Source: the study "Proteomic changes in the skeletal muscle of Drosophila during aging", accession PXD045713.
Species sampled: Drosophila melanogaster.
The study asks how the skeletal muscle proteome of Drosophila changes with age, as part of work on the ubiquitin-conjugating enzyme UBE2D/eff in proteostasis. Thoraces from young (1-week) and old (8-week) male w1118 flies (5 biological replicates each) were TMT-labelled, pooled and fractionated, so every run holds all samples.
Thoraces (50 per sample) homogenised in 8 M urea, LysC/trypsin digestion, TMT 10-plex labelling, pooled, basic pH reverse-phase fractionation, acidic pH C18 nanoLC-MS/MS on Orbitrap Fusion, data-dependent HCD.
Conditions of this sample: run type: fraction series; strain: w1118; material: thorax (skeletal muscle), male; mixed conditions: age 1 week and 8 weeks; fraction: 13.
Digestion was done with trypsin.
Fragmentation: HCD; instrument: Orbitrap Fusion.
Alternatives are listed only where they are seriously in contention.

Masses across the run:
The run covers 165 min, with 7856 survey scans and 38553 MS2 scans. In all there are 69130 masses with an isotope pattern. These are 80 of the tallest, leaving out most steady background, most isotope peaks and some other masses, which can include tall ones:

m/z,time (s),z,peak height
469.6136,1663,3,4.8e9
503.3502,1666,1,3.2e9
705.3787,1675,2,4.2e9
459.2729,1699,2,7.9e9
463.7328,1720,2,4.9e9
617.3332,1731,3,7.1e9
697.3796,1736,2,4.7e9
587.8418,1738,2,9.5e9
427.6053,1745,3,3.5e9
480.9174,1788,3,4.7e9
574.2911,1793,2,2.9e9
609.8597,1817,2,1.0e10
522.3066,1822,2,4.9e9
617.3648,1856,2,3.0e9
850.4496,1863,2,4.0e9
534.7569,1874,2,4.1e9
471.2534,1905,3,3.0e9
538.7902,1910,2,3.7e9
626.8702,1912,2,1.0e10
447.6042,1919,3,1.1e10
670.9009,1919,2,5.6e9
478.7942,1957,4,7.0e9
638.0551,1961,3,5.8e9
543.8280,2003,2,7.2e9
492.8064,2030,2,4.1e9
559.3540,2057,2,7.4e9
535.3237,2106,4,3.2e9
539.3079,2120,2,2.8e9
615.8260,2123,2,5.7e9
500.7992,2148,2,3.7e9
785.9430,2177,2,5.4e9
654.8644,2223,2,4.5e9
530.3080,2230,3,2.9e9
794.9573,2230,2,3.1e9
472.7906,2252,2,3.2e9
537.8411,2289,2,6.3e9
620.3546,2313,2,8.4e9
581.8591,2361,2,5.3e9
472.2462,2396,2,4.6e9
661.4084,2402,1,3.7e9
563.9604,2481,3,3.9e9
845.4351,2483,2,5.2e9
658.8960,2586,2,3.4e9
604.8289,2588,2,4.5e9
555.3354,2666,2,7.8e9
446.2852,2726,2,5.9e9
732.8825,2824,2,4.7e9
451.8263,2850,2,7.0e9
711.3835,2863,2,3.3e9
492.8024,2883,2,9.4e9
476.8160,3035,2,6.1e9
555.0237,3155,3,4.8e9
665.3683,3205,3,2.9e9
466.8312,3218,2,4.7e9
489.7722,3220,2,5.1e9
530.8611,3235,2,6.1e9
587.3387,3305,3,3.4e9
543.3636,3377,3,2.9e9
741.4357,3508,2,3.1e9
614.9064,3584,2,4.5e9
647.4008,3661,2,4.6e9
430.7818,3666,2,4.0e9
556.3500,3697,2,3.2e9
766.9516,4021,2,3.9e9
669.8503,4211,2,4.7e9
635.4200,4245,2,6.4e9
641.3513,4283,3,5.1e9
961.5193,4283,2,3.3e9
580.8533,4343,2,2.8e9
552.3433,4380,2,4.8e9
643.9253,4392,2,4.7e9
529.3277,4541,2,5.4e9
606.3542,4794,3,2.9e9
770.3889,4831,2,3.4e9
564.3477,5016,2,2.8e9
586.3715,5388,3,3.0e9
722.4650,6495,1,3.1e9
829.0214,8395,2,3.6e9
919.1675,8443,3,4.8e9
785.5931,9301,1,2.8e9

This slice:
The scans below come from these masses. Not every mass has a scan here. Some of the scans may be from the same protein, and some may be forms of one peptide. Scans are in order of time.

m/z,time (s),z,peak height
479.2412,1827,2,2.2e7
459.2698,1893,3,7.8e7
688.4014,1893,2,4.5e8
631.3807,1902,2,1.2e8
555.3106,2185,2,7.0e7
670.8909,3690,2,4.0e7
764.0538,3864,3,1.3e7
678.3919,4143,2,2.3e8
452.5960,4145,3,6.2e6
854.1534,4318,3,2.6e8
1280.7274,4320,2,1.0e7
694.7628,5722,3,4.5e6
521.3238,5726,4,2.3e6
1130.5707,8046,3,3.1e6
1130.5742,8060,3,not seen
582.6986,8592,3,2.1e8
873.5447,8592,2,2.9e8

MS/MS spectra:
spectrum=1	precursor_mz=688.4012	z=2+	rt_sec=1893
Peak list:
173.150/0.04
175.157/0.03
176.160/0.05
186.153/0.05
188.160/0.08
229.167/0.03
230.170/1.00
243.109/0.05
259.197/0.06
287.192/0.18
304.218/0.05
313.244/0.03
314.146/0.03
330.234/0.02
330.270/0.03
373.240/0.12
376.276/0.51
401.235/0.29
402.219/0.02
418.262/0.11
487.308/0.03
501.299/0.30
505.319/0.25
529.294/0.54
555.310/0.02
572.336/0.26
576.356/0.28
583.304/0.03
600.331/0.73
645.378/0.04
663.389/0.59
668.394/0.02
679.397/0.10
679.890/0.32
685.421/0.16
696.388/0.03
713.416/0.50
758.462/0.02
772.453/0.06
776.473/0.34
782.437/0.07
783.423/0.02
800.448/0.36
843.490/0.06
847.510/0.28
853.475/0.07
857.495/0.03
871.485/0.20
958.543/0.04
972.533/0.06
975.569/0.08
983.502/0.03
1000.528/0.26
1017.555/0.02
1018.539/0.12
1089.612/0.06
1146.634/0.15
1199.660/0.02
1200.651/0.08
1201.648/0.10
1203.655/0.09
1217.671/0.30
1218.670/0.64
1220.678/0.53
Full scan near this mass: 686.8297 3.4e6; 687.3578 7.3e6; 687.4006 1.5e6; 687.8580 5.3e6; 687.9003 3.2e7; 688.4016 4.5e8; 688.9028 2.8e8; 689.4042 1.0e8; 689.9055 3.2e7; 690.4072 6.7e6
Likeliest peptide: (+229.16)-GNQALSAEK(+229.16)
Match probability: 99%
Identified fragments:
230.170,cleaved tag
243.109,internal NQ
259.197,a1
287.192,b1
314.146,internal NQA
373.240,a2
376.276,y1
401.235,b2
487.308,y2-H2O
501.299,a3
505.319,y2
529.294,b3
572.336,a4
576.356,y3
583.304,b4-NH3
600.331,b4
645.378,y4-H2O
663.389,y4
679.397,prec-H2O++
679.890,prec-NH3++
685.421,a5
696.388,b5-NH3
713.416,b5
758.462,y5-H2O
772.453,a6
776.473,y5
782.437,b6-H2O
783.423,b6-NH3
800.448,b6
843.490,a7
847.510,y6
853.475,b7-H2O
871.485,b7
958.543,y7-NH3
972.533,a8
975.569,y7
983.502,b8-NH3
1000.528,b8
1089.612,y8

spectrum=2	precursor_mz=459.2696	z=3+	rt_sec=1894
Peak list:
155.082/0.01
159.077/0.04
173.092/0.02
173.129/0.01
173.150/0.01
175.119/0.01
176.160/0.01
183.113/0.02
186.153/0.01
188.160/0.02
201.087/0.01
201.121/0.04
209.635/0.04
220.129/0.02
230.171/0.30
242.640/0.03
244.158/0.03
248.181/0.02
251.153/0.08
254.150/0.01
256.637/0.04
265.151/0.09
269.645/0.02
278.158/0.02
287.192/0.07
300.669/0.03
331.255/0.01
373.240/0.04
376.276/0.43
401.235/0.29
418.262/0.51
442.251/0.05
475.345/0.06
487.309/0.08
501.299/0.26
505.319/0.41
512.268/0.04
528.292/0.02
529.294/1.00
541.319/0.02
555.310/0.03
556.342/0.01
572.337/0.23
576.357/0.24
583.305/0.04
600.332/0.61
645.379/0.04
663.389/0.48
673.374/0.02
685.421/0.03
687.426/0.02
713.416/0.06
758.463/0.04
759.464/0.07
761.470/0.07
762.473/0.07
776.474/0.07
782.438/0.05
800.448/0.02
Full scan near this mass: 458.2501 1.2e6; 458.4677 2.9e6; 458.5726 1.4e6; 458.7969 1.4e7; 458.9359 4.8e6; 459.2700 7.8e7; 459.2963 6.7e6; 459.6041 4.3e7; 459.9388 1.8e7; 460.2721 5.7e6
The same neutral mass as scan 1, at another charge and at about the same time. Shared peaks include that scan's b4, b5, b6, y1, y2, y3, y4 and y5.
Likeliest peptide: (+229.16)-GNQALSAEK(+229.16)
Match probability: 99%
Identified fragments:
159.077,internal SA
173.092,internal AE-CO
201.087,internal AE
230.171,cleaved tag
244.158,y2-H2O++
287.192,b1
373.240,a2
376.276,y1
401.235,b2
487.309,y2-H2O
501.299,a3
505.319,y2
512.268,b3-NH3
529.294,b3
572.337,a4
576.357,y3
583.305,b4-NH3
600.332,b4
645.379,y4-H2O
663.389,y4
685.421,a5
713.416,b5
758.463,y5-H2O
776.474,y5
782.438,b6-H2O
800.448,b6

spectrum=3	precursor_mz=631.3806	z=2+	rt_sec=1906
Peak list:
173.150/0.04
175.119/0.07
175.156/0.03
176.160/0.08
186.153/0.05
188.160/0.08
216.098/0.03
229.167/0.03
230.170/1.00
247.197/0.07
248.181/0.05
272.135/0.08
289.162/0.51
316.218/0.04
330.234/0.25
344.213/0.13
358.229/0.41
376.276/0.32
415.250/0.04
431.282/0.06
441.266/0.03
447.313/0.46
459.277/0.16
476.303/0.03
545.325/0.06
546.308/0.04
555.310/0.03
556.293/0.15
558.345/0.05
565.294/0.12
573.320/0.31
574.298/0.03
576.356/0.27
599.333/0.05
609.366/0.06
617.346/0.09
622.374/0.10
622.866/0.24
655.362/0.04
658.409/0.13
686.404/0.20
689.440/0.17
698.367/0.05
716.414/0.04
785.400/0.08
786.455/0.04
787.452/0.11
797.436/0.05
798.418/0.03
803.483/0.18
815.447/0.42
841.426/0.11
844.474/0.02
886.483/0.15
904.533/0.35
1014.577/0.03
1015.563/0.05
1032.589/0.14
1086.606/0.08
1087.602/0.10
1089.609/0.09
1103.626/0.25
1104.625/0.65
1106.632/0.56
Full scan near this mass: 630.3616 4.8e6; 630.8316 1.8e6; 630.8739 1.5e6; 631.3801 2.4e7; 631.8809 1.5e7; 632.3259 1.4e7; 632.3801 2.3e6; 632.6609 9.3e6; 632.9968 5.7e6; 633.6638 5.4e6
Likeliest peptide: (+229.16)-QTNLEAK(+229.16)
Match probability: 99%
Identified fragments:
216.098,internal TN
230.170,cleaved tag
330.234,a1
358.229,b1
376.276,y1
431.282,a2
441.266,b2-H2O
447.313,y2
459.277,b2
545.325,a3
555.310,b3-H2O
556.293,b3-NH3
558.345,y3-H2O
573.320,b3
576.356,y3
622.374,prec-H2O++
622.866,prec-NH3++
658.409,a4
686.404,b4
689.440,y4
786.455,y5-NH3
787.452,a5
797.436,b5-H2O
798.418,b5-NH3
803.483,y5
815.447,b5
886.483,b6
904.533,y6

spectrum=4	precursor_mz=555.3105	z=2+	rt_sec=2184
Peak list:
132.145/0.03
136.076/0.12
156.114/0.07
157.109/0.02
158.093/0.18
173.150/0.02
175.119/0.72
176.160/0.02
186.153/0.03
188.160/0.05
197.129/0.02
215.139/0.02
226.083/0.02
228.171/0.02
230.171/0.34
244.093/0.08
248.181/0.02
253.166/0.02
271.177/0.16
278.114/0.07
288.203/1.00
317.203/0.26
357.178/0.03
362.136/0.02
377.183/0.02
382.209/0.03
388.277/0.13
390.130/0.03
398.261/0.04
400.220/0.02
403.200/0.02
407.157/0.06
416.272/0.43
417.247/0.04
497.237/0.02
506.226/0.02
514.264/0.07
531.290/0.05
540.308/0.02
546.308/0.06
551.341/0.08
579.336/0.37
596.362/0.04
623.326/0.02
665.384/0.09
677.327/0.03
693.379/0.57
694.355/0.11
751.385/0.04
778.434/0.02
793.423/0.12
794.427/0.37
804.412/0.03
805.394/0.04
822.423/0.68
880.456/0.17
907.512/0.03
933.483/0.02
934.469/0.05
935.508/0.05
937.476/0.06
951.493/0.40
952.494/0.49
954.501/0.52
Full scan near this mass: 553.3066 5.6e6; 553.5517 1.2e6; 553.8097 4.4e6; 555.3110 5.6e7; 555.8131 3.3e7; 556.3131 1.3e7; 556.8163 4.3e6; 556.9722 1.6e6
Likeliest peptide: (+229.16)-SVYNELR
Match probability: 99%
Identified fragments:
136.076,imm(Y)
157.109,y1-H2O
158.093,y1-NH3
175.119,y1
226.083,internal NE-H2O
230.171,cleaved tag
244.093,internal NE
271.177,y2-NH3
278.114,internal YN
288.203,y2
317.203,b1
357.178,internal NEL
377.183,internal VYN
388.277,a2
398.261,b2-H2O
400.220,y3-NH3
407.157,internal YNE
416.272,b2
417.247,y3
506.226,internal VYNE
514.264,y4-NH3
531.290,y4
546.308,prec-H2O++
551.341,a3
579.336,b3
665.384,a4
677.327,y5-NH3
693.379,b4
694.355,y5
793.423,y6
794.427,a5
804.412,b5-H2O
805.394,b5-NH3
822.423,b5
907.512,a6
935.508,b6

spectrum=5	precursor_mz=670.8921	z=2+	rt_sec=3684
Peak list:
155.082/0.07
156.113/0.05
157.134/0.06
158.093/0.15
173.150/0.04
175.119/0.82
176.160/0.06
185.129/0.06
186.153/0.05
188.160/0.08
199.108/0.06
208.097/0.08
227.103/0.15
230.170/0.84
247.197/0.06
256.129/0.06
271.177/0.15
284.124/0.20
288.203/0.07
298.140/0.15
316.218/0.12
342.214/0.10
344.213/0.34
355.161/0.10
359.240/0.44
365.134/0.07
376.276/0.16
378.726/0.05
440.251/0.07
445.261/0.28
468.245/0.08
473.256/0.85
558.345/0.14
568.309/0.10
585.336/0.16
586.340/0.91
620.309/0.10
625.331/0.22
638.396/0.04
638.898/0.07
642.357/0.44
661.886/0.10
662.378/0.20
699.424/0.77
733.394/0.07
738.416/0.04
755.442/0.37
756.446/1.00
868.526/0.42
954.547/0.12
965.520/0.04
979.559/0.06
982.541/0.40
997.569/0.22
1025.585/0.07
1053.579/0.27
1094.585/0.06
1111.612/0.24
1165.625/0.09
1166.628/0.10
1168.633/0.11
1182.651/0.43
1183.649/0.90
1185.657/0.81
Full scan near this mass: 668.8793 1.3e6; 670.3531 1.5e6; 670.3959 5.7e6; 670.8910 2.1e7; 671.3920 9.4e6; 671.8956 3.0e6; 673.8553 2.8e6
Likeliest peptide: (+229.16)-NELLGPEALR
Match probability: 99%
Identified fragments:
155.082,internal GP
157.134,internal AL-CO
158.093,y1-NH3
175.119,y1
185.129,internal AL
199.108,internal PE-CO
227.103,internal PE
230.170,cleaved tag
271.177,y2-NH3
284.124,internal GPE
288.203,y2
298.140,internal PEA
316.218,a1
342.214,y3-NH3
344.213,b1
355.161,internal GPEA
359.240,y3
445.261,a2
473.256,b2
558.345,a3
568.309,y5-NH3
585.336,y5
586.340,b3
625.331,y6-NH3
642.357,y6
661.886,prec-H2O++
662.378,prec-NH3++
699.424,b4
738.416,y7-NH3
755.442,y7
756.446,b5
868.526,y8
954.547,a7
965.520,b7-NH3
979.559,y9-H2O
982.541,b7
997.569,y9
1025.585,a8
1053.579,b8

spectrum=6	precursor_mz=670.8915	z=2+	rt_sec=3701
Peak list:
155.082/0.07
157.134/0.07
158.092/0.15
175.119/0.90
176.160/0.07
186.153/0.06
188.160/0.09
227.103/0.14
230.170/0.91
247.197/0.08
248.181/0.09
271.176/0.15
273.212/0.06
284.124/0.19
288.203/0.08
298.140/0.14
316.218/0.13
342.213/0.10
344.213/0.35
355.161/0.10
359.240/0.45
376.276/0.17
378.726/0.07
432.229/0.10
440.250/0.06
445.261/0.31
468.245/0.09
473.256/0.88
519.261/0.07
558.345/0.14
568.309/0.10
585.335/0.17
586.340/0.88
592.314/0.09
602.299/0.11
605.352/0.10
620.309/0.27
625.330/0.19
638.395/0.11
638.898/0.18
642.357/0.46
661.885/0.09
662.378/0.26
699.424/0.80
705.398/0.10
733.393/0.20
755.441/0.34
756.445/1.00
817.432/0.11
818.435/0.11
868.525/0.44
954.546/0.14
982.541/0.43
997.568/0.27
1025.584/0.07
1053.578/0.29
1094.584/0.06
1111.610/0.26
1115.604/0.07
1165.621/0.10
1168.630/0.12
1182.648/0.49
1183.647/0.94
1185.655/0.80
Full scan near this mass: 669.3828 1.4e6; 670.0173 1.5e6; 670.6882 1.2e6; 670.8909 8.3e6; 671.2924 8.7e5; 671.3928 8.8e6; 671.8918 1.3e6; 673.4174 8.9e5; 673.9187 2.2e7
The same precursor as scan 5 and at about the same time. Shared peaks include scan 5's y1, y2, y3, y5, y6, y7, y8 and y9.
Likeliest peptide: (+229.16)-NELLGPEALR
Match probability: 99%
Identified fragments:
155.082,internal GP
158.092,y1-NH3
175.119,y1
227.103,internal PE
230.170,cleaved tag
271.176,y2-NH3
284.124,internal GPE
288.203,y2
298.140,internal PEA
316.218,a1
342.213,y3-NH3
344.213,b1
355.161,internal GPEA
359.240,y3
445.261,a2
473.256,b2
558.345,a3
568.309,y5-NH3
585.335,y5
586.340,b3
625.330,y6-NH3
642.357,y6
661.885,prec-H2O++
662.378,prec-NH3++
699.424,b4
755.441,y7
756.445,b5
868.525,y8
954.546,a7
982.541,b7
997.568,y9
1025.584,a8
1053.578,b8

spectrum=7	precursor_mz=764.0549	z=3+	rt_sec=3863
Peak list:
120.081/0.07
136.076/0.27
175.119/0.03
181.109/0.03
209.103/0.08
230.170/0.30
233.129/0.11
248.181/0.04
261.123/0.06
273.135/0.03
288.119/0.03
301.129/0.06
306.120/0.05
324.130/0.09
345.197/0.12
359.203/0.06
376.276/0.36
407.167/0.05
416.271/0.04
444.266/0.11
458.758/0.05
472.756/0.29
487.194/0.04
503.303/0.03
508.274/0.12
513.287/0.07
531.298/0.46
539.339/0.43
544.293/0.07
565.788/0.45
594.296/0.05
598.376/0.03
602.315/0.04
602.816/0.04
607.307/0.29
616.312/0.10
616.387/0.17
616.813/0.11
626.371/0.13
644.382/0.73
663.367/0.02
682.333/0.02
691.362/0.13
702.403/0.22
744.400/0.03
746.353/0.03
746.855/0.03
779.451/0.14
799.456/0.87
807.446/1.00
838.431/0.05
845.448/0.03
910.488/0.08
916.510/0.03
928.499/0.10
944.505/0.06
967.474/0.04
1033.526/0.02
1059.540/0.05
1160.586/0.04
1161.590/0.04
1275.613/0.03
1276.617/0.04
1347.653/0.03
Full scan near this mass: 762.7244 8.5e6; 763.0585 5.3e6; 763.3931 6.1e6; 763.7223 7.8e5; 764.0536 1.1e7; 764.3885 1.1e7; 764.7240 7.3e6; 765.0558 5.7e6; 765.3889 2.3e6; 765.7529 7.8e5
Likeliest peptide: (+229.16)-DVSIYHADTMEPYYK(+229.16)
Match probability: 99%
Identified fragments:
136.076,imm(Y)
181.109,internal HA-CO
209.103,internal HA
230.170,cleaved tag
233.129,internal PY-CO
261.123,internal PY
273.135,internal YH-CO
288.119,internal ADT
301.129,internal YH
324.130,internal HAD
345.197,b1
376.276,y1
416.271,a2
444.266,b2
472.756,b6++
487.194,internal YHAD
503.303,a3
508.274,b7++
513.287,b3-H2O
531.298,b3
539.339,y2
565.788,b8++
607.307,b9-H2O++
616.312,b9++
616.387,a4
616.813,b9++ isotope
626.371,b4-H2O
644.382,b4
702.403,y3
746.353,b11++
746.855,b11++ isotope
779.451,a5
799.456,y4
807.446,b5
910.488,y5-H2O
916.510,a6
928.499,y5
944.505,b6
1059.540,y6
1160.586,y7
1161.590,y7 isotope
1275.613,y8
1276.617,y8 isotope

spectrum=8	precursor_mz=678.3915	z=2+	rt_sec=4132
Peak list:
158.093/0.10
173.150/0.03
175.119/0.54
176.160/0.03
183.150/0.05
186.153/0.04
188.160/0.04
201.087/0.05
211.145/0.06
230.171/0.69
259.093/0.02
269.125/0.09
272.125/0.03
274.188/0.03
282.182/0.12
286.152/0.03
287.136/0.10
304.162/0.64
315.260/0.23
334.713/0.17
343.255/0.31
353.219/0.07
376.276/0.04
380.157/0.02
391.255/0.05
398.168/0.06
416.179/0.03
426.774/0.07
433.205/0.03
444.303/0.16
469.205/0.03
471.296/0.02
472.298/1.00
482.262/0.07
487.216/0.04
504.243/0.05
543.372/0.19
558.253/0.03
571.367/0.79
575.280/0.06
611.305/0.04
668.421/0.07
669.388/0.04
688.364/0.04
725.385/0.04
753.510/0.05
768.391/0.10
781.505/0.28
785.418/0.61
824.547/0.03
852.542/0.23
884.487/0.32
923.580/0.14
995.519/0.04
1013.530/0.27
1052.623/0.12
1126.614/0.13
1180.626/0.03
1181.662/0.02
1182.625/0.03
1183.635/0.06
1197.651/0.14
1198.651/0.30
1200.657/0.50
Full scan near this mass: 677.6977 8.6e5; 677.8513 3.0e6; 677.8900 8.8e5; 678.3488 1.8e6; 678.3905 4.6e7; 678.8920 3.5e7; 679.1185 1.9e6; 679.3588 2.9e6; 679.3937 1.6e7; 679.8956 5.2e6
Likeliest peptide: (+229.16)-LEVPLAAEER
Match probability: 99%
Identified fragments:
158.093,y1-NH3
175.119,y1
183.150,internal PL-CO
201.087,internal AE
211.145,internal PL
230.171,cleaved tag
259.093,internal EE
272.125,internal AAE
282.182,internal PLA
286.152,y2-H2O
287.136,y2-NH3
304.162,y2
315.260,a1
343.255,b1
353.219,internal PLAA
416.179,y3-NH3
433.205,y3
444.303,a2
472.298,b2
482.262,internal PLAAE
487.216,y4-NH3
504.243,y4
543.372,a3
558.253,y5-NH3
571.367,b3
575.280,y5
611.305,internal PLAAEE
668.421,b4
669.388,prec-H2O++
688.364,y6
753.510,a5
768.391,y7-NH3
781.505,b5
785.418,y7
824.547,a6
852.542,b6
884.487,y8
923.580,b7
995.519,y9-H2O
1013.530,y9
1052.623,b8
1181.662,b9

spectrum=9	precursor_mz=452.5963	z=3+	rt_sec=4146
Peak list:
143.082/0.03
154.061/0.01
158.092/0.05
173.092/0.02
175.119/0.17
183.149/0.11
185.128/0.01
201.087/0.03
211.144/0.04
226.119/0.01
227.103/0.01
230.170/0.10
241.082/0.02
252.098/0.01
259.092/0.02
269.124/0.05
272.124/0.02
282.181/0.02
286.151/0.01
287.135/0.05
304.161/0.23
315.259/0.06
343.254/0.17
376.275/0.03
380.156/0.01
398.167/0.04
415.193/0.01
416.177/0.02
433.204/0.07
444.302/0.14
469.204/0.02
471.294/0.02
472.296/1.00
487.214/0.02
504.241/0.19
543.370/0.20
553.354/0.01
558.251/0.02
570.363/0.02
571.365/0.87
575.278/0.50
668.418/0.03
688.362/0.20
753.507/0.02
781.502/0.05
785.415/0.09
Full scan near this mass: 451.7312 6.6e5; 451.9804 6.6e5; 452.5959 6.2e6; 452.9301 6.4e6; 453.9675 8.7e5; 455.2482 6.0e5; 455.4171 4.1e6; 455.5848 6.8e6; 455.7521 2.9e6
The same neutral mass as scan 8, in a different charge state and at about the same time. Shared peaks include scan 8's b5, y1, y2, y3, y4, y5, y6 and y7.
Likeliest peptide: (+229.16)-LEVPLAAEER
Match probability: 99%
Identified fragments:
143.082,internal AA
158.092,y1-NH3
173.092,internal AE-CO
175.119,y1
183.149,internal PL-CO
185.128,internal LA
201.087,internal AE
211.144,internal PL
230.170,cleaved tag
241.082,internal EE-H2O
259.092,internal EE
272.124,internal AAE
282.181,internal PLA
286.151,y2-H2O
287.135,y2-NH3
304.161,y2
315.259,a1
343.254,b1
415.193,y3-H2O
416.177,y3-NH3
433.204,y3
444.302,a2
472.296,b2
487.214,y4-NH3
504.241,y4
543.370,a3
553.354,b3-H2O
558.251,y5-NH3
571.365,b3
575.278,y5
668.418,b4
688.362,y6
753.507,a5
781.502,b5
785.415,y7

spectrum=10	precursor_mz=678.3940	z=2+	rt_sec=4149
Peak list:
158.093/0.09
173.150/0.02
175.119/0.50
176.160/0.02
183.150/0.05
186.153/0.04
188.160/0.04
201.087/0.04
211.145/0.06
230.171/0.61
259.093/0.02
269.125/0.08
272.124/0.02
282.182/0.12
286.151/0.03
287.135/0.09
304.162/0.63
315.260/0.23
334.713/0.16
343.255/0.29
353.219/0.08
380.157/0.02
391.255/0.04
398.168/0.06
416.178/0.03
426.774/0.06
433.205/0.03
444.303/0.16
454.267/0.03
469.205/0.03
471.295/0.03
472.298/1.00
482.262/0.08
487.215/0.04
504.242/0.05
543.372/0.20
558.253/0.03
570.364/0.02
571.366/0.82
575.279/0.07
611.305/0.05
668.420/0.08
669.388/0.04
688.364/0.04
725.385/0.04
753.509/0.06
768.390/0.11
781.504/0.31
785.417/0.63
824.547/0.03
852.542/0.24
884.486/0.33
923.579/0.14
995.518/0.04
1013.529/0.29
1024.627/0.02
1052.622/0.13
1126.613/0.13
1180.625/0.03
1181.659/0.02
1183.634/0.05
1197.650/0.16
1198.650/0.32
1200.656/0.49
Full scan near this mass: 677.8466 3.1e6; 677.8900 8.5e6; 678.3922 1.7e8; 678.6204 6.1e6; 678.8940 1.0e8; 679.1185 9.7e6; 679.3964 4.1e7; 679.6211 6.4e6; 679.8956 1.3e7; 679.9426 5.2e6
The same precursor as scan 8 and at about the same time. Recurring here: scan 8's y2, y3, y4, y5, y6, y7, y8 and y9.
Likeliest peptide: (+229.16)-LEVPLAAEER
Match probability: 90%
Identified fragments:
158.093,y1-NH3
175.119,y1
183.150,internal PL-CO
201.087,internal AE
211.145,internal PL
230.171,cleaved tag
259.093,internal EE
272.124,internal AAE
282.182,internal PLA
286.151,y2-H2O
287.135,y2-NH3
304.162,y2
315.260,a1
343.255,b1
353.219,internal PLAA
416.178,y3-NH3
433.205,y3
444.303,a2
472.298,b2
482.262,internal PLAAE
487.215,y4-NH3
504.242,y4
543.372,a3
558.253,y5-NH3
571.366,b3
575.279,y5
611.305,internal PLAAEE
668.420,b4
669.388,prec-H2O++
688.364,y6
753.509,a5
768.390,y7-NH3
781.504,b5
785.417,y7
824.547,a6
852.542,b6
884.486,y8
923.579,b7
995.518,y9-H2O
1013.529,y9
1024.627,a8
1052.622,b8
1181.659,b9

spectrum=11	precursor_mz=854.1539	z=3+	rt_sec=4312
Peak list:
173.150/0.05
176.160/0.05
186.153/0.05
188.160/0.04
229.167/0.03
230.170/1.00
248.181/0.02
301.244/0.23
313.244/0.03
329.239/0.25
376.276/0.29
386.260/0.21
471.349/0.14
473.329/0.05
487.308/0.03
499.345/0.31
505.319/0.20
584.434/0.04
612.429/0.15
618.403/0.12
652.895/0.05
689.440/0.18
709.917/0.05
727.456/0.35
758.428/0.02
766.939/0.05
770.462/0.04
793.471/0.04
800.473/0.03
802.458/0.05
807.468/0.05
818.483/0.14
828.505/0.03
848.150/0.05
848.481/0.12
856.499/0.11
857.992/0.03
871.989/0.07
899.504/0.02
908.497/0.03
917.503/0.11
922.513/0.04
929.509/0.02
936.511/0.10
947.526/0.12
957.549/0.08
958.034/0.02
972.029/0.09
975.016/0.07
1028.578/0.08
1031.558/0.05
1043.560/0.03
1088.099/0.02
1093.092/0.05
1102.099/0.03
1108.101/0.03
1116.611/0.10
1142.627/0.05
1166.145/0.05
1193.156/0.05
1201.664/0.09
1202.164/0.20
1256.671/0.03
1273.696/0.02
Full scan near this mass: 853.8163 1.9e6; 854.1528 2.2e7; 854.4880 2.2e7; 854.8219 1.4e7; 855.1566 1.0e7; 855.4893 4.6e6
Likeliest peptide: (+229.16)-VGLIDETANNK(+229.16)EEAIEK(+229.16)
Match probability: 99%
Identified fragments:
230.170,cleaved tag
301.244,a1
329.239,b1
376.276,y1
386.260,b2
471.349,a3
487.308,y2-H2O
499.345,b3
505.319,y2
584.434,a4
612.429,b4
618.403,y3
652.895,y7++
689.440,y4
709.917,y8++
727.456,b5
758.428,y9-NH3++
766.939,y9++
800.473,y5-H2O
802.458,y10++
807.468,b11++
818.483,y5
828.505,a6
848.150,prec-H2O+++
848.481,prec-NH3+++
856.499,b6
871.989,b12++
908.497,y12-H2O++
917.503,y12++
929.509,y6-H2O
936.511,b13++
947.526,y6
957.549,b7
972.029,b14++
975.016,y13++
1028.578,b8
1031.558,y14++
1088.099,y15++
1093.092,b16++
1108.101,y16-NH3++
1116.611,y16++
1142.627,b9
1256.671,b10

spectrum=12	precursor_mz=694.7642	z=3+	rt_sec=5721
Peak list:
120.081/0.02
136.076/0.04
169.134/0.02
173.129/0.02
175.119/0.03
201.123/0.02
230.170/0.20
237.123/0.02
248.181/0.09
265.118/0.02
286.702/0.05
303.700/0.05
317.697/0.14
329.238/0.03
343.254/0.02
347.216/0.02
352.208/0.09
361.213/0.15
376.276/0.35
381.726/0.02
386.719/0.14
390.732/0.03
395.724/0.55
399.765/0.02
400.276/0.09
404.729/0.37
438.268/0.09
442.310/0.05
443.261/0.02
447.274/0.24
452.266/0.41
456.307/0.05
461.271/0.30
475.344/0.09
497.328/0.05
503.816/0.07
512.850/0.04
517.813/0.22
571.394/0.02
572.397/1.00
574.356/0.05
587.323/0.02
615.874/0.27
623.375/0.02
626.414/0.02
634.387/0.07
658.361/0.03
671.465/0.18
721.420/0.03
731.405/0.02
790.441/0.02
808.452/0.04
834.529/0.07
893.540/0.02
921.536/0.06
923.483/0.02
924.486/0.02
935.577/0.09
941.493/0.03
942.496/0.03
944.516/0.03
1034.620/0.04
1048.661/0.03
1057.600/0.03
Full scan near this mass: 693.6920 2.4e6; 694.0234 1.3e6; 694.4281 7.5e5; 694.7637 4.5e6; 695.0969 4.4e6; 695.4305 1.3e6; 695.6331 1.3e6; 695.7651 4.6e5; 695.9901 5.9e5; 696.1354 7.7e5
Likeliest peptide: (+229.16)-VAPHSSIILTYVPVK(+229.16)
Match probability: 99%
Identified fragments:
136.076,imm(Y)
173.129,internal SI-CO
201.123,internal SI
230.170,cleaved tag
237.123,internal TY-CO
265.118,internal TY
286.702,y3++
317.697,b4++
329.238,b1
352.208,b5-H2O++
361.213,b5++
376.276,y1
395.724,b6-H2O++
400.276,b2
404.729,b6++
452.266,b7-H2O++
461.271,b7++
475.344,y2
497.328,b3
517.813,b8++
572.397,y3
574.356,b9++
615.874,b10-H2O++
634.387,b4
671.465,y4
721.420,b5
790.441,b6-H2O
808.452,b6
834.529,y5
893.540,a7
921.536,b7
935.577,y6
1034.620,b8
1048.661,y7

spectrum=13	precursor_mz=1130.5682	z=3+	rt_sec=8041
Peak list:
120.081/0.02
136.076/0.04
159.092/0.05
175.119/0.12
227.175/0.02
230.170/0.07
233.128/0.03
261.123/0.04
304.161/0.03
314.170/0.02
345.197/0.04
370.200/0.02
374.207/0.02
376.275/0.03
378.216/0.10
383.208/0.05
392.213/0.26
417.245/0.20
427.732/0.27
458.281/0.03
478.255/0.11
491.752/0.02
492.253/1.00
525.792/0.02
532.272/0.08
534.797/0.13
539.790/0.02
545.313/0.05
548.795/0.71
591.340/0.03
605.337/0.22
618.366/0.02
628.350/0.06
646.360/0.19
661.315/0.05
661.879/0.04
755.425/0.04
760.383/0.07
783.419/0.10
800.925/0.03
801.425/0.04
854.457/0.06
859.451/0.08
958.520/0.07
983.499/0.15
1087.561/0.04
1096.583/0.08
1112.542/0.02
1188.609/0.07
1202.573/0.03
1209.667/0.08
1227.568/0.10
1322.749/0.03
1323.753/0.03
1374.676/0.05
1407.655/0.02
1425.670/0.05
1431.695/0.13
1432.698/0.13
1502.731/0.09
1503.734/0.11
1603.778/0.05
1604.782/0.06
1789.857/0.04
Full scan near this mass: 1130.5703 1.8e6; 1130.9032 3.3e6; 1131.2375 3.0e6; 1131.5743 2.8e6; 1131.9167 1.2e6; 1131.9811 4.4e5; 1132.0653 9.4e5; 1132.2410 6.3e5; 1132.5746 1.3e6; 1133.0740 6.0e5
Likeliest peptide: (+229.16)-DISTHAELLIYDWTAGGETEVVVEDIER
Match probability: 99%
Identified fragments:
136.076,imm(Y)
159.092,imm(W)
175.119,y1
227.175,internal LL
230.170,cleaved tag
304.161,y2
314.170,internal AEL
345.197,b1
383.208,b5-H2O++
392.213,b5++
417.245,y3
427.732,b6++
458.281,b2
492.253,b7++
532.272,y4
539.790,b8-H2O++
545.313,b3
548.795,b8++
605.337,b9++
618.366,a4
628.350,b4-H2O
646.360,b4
661.315,y5
661.879,b10++
755.425,a5
760.383,y6
783.419,b5
800.925,b12++
801.425,b12++ isotope
854.457,b6
859.451,y7
958.520,y8
983.499,b7
1087.561,y9
1096.583,b8
1188.609,y10
1209.667,b9
1322.749,b10
1323.753,b10 isotope
1374.676,y12
1431.695,y13
1432.698,y13 isotope
1502.731,y14
1503.734,y14 isotope
1603.778,y15
1604.782,y15 isotope
1789.857,y16

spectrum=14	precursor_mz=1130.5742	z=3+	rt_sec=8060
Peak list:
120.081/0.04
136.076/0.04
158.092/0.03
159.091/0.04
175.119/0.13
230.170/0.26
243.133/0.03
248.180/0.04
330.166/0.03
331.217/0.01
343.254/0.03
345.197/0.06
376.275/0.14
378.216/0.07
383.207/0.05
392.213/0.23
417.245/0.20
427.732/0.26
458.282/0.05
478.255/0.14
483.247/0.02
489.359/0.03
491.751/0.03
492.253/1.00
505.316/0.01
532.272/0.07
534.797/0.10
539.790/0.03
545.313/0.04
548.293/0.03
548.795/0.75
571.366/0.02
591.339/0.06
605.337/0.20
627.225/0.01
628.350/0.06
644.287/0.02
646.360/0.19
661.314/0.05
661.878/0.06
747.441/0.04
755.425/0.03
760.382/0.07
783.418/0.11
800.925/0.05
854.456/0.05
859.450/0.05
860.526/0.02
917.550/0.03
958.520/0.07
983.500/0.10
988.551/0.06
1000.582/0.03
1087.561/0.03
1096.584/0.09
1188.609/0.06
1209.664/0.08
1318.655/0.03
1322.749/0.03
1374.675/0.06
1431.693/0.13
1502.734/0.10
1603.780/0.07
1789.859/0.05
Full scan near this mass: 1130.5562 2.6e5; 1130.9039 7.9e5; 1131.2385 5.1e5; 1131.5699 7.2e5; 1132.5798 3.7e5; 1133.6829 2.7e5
The same precursor as scan 13 and at about the same time. The peaks in common include scan 13's y8, y9, y10, y12, y13, y14, y15 and y16.
Likeliest peptide: (+229.16)-DISTHAELLIYDWTAGGETEVVVEDIER
Match probability: 99%
Identified fragments:
136.076,imm(Y)
158.092,y1-NH3
159.091,imm(W)
175.119,y1
230.170,cleaved tag
243.133,internal EL
330.166,internal TEV
345.197,b1
383.207,b5-H2O++
392.213,b5++
417.245,y3
427.732,b6++
458.282,b2
483.247,b7-H2O++
492.253,b7++
532.272,y4
539.790,b8-H2O++
545.313,b3
548.795,b8++
605.337,b9++
628.350,b4-H2O
644.287,y5-NH3
646.360,b4
661.314,y5
661.878,b10++
755.425,a5
760.382,y6
783.418,b5
800.925,b12++
854.456,b6
859.450,y7
958.520,y8
983.500,b7
1087.561,y9
1096.584,b8
1188.609,y10
1209.664,b9
1322.749,b10
1374.675,y12
1431.693,y13
1502.734,y14
1603.780,y15
1789.859,y16

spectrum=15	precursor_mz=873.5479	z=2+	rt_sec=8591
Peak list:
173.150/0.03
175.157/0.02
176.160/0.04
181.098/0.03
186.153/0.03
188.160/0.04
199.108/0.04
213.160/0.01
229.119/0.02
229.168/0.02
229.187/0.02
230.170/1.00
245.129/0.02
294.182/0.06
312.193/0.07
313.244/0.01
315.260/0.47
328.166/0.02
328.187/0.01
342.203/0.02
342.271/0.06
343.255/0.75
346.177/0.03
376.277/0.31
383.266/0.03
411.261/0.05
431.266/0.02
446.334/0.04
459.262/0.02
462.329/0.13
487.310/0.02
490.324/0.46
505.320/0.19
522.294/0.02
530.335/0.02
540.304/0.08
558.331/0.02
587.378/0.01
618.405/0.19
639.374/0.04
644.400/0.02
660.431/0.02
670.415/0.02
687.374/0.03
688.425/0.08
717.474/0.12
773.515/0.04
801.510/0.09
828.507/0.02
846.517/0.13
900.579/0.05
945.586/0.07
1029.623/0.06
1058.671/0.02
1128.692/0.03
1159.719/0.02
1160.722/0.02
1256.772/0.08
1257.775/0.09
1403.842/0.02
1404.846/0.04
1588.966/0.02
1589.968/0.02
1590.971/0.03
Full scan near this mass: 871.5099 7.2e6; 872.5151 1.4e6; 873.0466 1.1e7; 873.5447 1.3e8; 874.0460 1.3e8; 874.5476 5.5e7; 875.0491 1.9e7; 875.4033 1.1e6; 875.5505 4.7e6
Likeliest peptide: (+229.16)-IFPTLVEVLEK(+229.16)
Match probability: 99%
Identified fragments:
181.098,internal PT-H2O
199.108,internal PT
213.160,internal LV
229.119,internal VE
230.170,cleaved tag
245.129,internal FP
294.182,internal PTL-H2O
312.193,internal PTL
315.260,a1
328.166,internal FPT-H2O
328.187,internal VEV
342.203,internal LVE
343.255,b1
346.177,internal FPT
376.277,y1
411.261,internal PTLV
459.262,internal FPTL
462.329,a2
487.310,y2-H2O
490.324,b2
505.320,y2
540.304,internal PTLVE
587.378,b3
618.405,y3
639.374,internal PTLVEV
660.431,a4
670.415,b4-H2O
688.425,b4
717.474,y4
773.515,a5
801.510,b5
828.507,y5-H2O
846.517,y5
900.579,b6
945.586,y6
1029.623,b7
1058.671,y7
1128.692,b8
1159.719,y8
1160.722,y8 isotope
1256.772,y9
1257.775,y9 isotope
1403.842,y10
1404.846,y10 isotope

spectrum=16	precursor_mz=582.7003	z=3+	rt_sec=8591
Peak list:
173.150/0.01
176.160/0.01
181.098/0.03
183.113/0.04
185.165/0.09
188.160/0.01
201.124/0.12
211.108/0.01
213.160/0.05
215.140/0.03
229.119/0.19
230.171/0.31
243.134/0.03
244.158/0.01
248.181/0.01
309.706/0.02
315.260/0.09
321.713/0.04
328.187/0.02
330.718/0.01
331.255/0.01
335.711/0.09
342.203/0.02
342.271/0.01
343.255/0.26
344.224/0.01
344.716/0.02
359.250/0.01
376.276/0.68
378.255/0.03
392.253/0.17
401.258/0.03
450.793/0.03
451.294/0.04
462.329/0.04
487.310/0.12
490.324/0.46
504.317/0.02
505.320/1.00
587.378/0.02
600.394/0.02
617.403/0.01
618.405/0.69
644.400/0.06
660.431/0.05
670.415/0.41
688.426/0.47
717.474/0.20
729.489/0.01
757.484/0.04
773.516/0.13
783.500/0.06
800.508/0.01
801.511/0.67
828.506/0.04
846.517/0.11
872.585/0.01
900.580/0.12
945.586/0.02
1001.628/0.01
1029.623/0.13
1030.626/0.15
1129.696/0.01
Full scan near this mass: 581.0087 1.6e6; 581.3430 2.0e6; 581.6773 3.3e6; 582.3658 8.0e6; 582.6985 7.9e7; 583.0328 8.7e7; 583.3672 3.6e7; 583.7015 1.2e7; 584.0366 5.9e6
Same neutral mass as scan 15, in a different charge state and at about the same time. Recurring here: scan 15's b6, b7, y1, y2, y3, y4, y5 and y6.
Likeliest peptide: (+229.16)-IFPTLVEVLEK(+229.16)
Match probability: 99%
Identified fragments:
185.165,internal LV-CO
201.124,internal VE-CO
211.108,internal VE-H2O
213.160,internal LV
215.140,internal TL
229.119,internal VE
230.171,cleaved tag
243.134,internal LE
244.158,y2-H2O++
309.706,y3++
315.260,a1
328.187,internal VEV
342.203,internal LVE
343.255,b1
359.250,y1-NH3
376.276,y1
462.329,a2
487.310,y2-H2O
490.324,b2
505.320,y2
587.378,b3
600.394,y3-H2O
618.405,y3
660.431,a4
670.415,b4-H2O
688.426,b4
717.474,y4
773.516,a5
783.500,b5-H2O
801.511,b5
828.506,y5-H2O
846.517,y5
872.585,a6
900.580,b6
945.586,y6
1001.628,a7
1029.623,b7
1030.626,b7 isotope

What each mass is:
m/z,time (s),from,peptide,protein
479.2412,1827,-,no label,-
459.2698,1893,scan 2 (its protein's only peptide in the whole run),(+229.16)-GNQALSAEK(+229.16),Stip1 (rests on one peptide)
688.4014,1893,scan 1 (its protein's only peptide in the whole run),(+229.16)-GNQALSAEK(+229.16),Stip1 (rests on one peptide)
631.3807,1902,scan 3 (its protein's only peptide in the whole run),(+229.16)-QTNLEAK(+229.16),bdl (rests on one peptide)
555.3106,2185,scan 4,(+229.16)-SVYNELR,ND-42
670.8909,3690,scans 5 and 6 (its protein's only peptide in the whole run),(+229.16)-NELLGPEALR,FAD-dependent oxidoreductase domain-containing protein 1 (A8WHM4) (rests on one peptide)
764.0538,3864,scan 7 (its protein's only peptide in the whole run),(+229.16)-DVSIYHADTMEPYYK(+229.16),Lsp1beta (rests on one peptide)
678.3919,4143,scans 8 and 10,(+229.16)-LEVPLAAEER,"Uncharacterized protein, isoform D (Q86BI9)"
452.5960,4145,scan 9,(+229.16)-LEVPLAAEER,"Uncharacterized protein, isoform D (Q86BI9)"
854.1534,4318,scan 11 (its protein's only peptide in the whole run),(+229.16)-VGLIDETANNK(+229.16)EEAIEK(+229.16),"Enoyl-CoA delta isomerase 1, mitochondrial (Q9VL68) (rests on one peptide)"
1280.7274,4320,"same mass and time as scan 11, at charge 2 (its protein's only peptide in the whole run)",(+229.16)-VGLIDETANNK(+229.16)EEAIEK(+229.16),"Enoyl-CoA delta isomerase 1, mitochondrial (Q9VL68) (rests on one peptide)"
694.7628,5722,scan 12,(+229.16)-VAPHSSIILTYVPVK(+229.16),CD98hc
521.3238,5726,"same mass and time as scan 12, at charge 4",(+229.16)-VAPHSSIILTYVPVK(+229.16),CD98hc
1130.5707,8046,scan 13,(+229.16)-DISTHAELLIYDWTAGGETEVVVEDIER,ND-42
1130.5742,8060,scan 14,(+229.16)-DISTHAELLIYDWTAGGETEVVVEDIER,ND-42
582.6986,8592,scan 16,(+229.16)-IFPTLVEVLEK(+229.16),"Uncharacterized protein, isoform D (Q86BI9)"
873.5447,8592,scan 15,(+229.16)-IFPTLVEVLEK(+229.16),"Uncharacterized protein, isoform D (Q86BI9)"

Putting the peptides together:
- Scans 4, 13 and 14: 2 peptides of NADH dehydrogenase [ubiquinone] 1 alpha subcomplex subunit 10, mitochondrial (ND-42, P91929). These scans cover residues 213-219 and 279-306 of its 407 residues.
- Scans 8, 9, 10, 15 and 16: 2 peptides of Uncharacterized protein, isoform D (Dmel\CG18135, Q86BI9). These scans cover residues 177-186 and 568-578 of its 770 residues.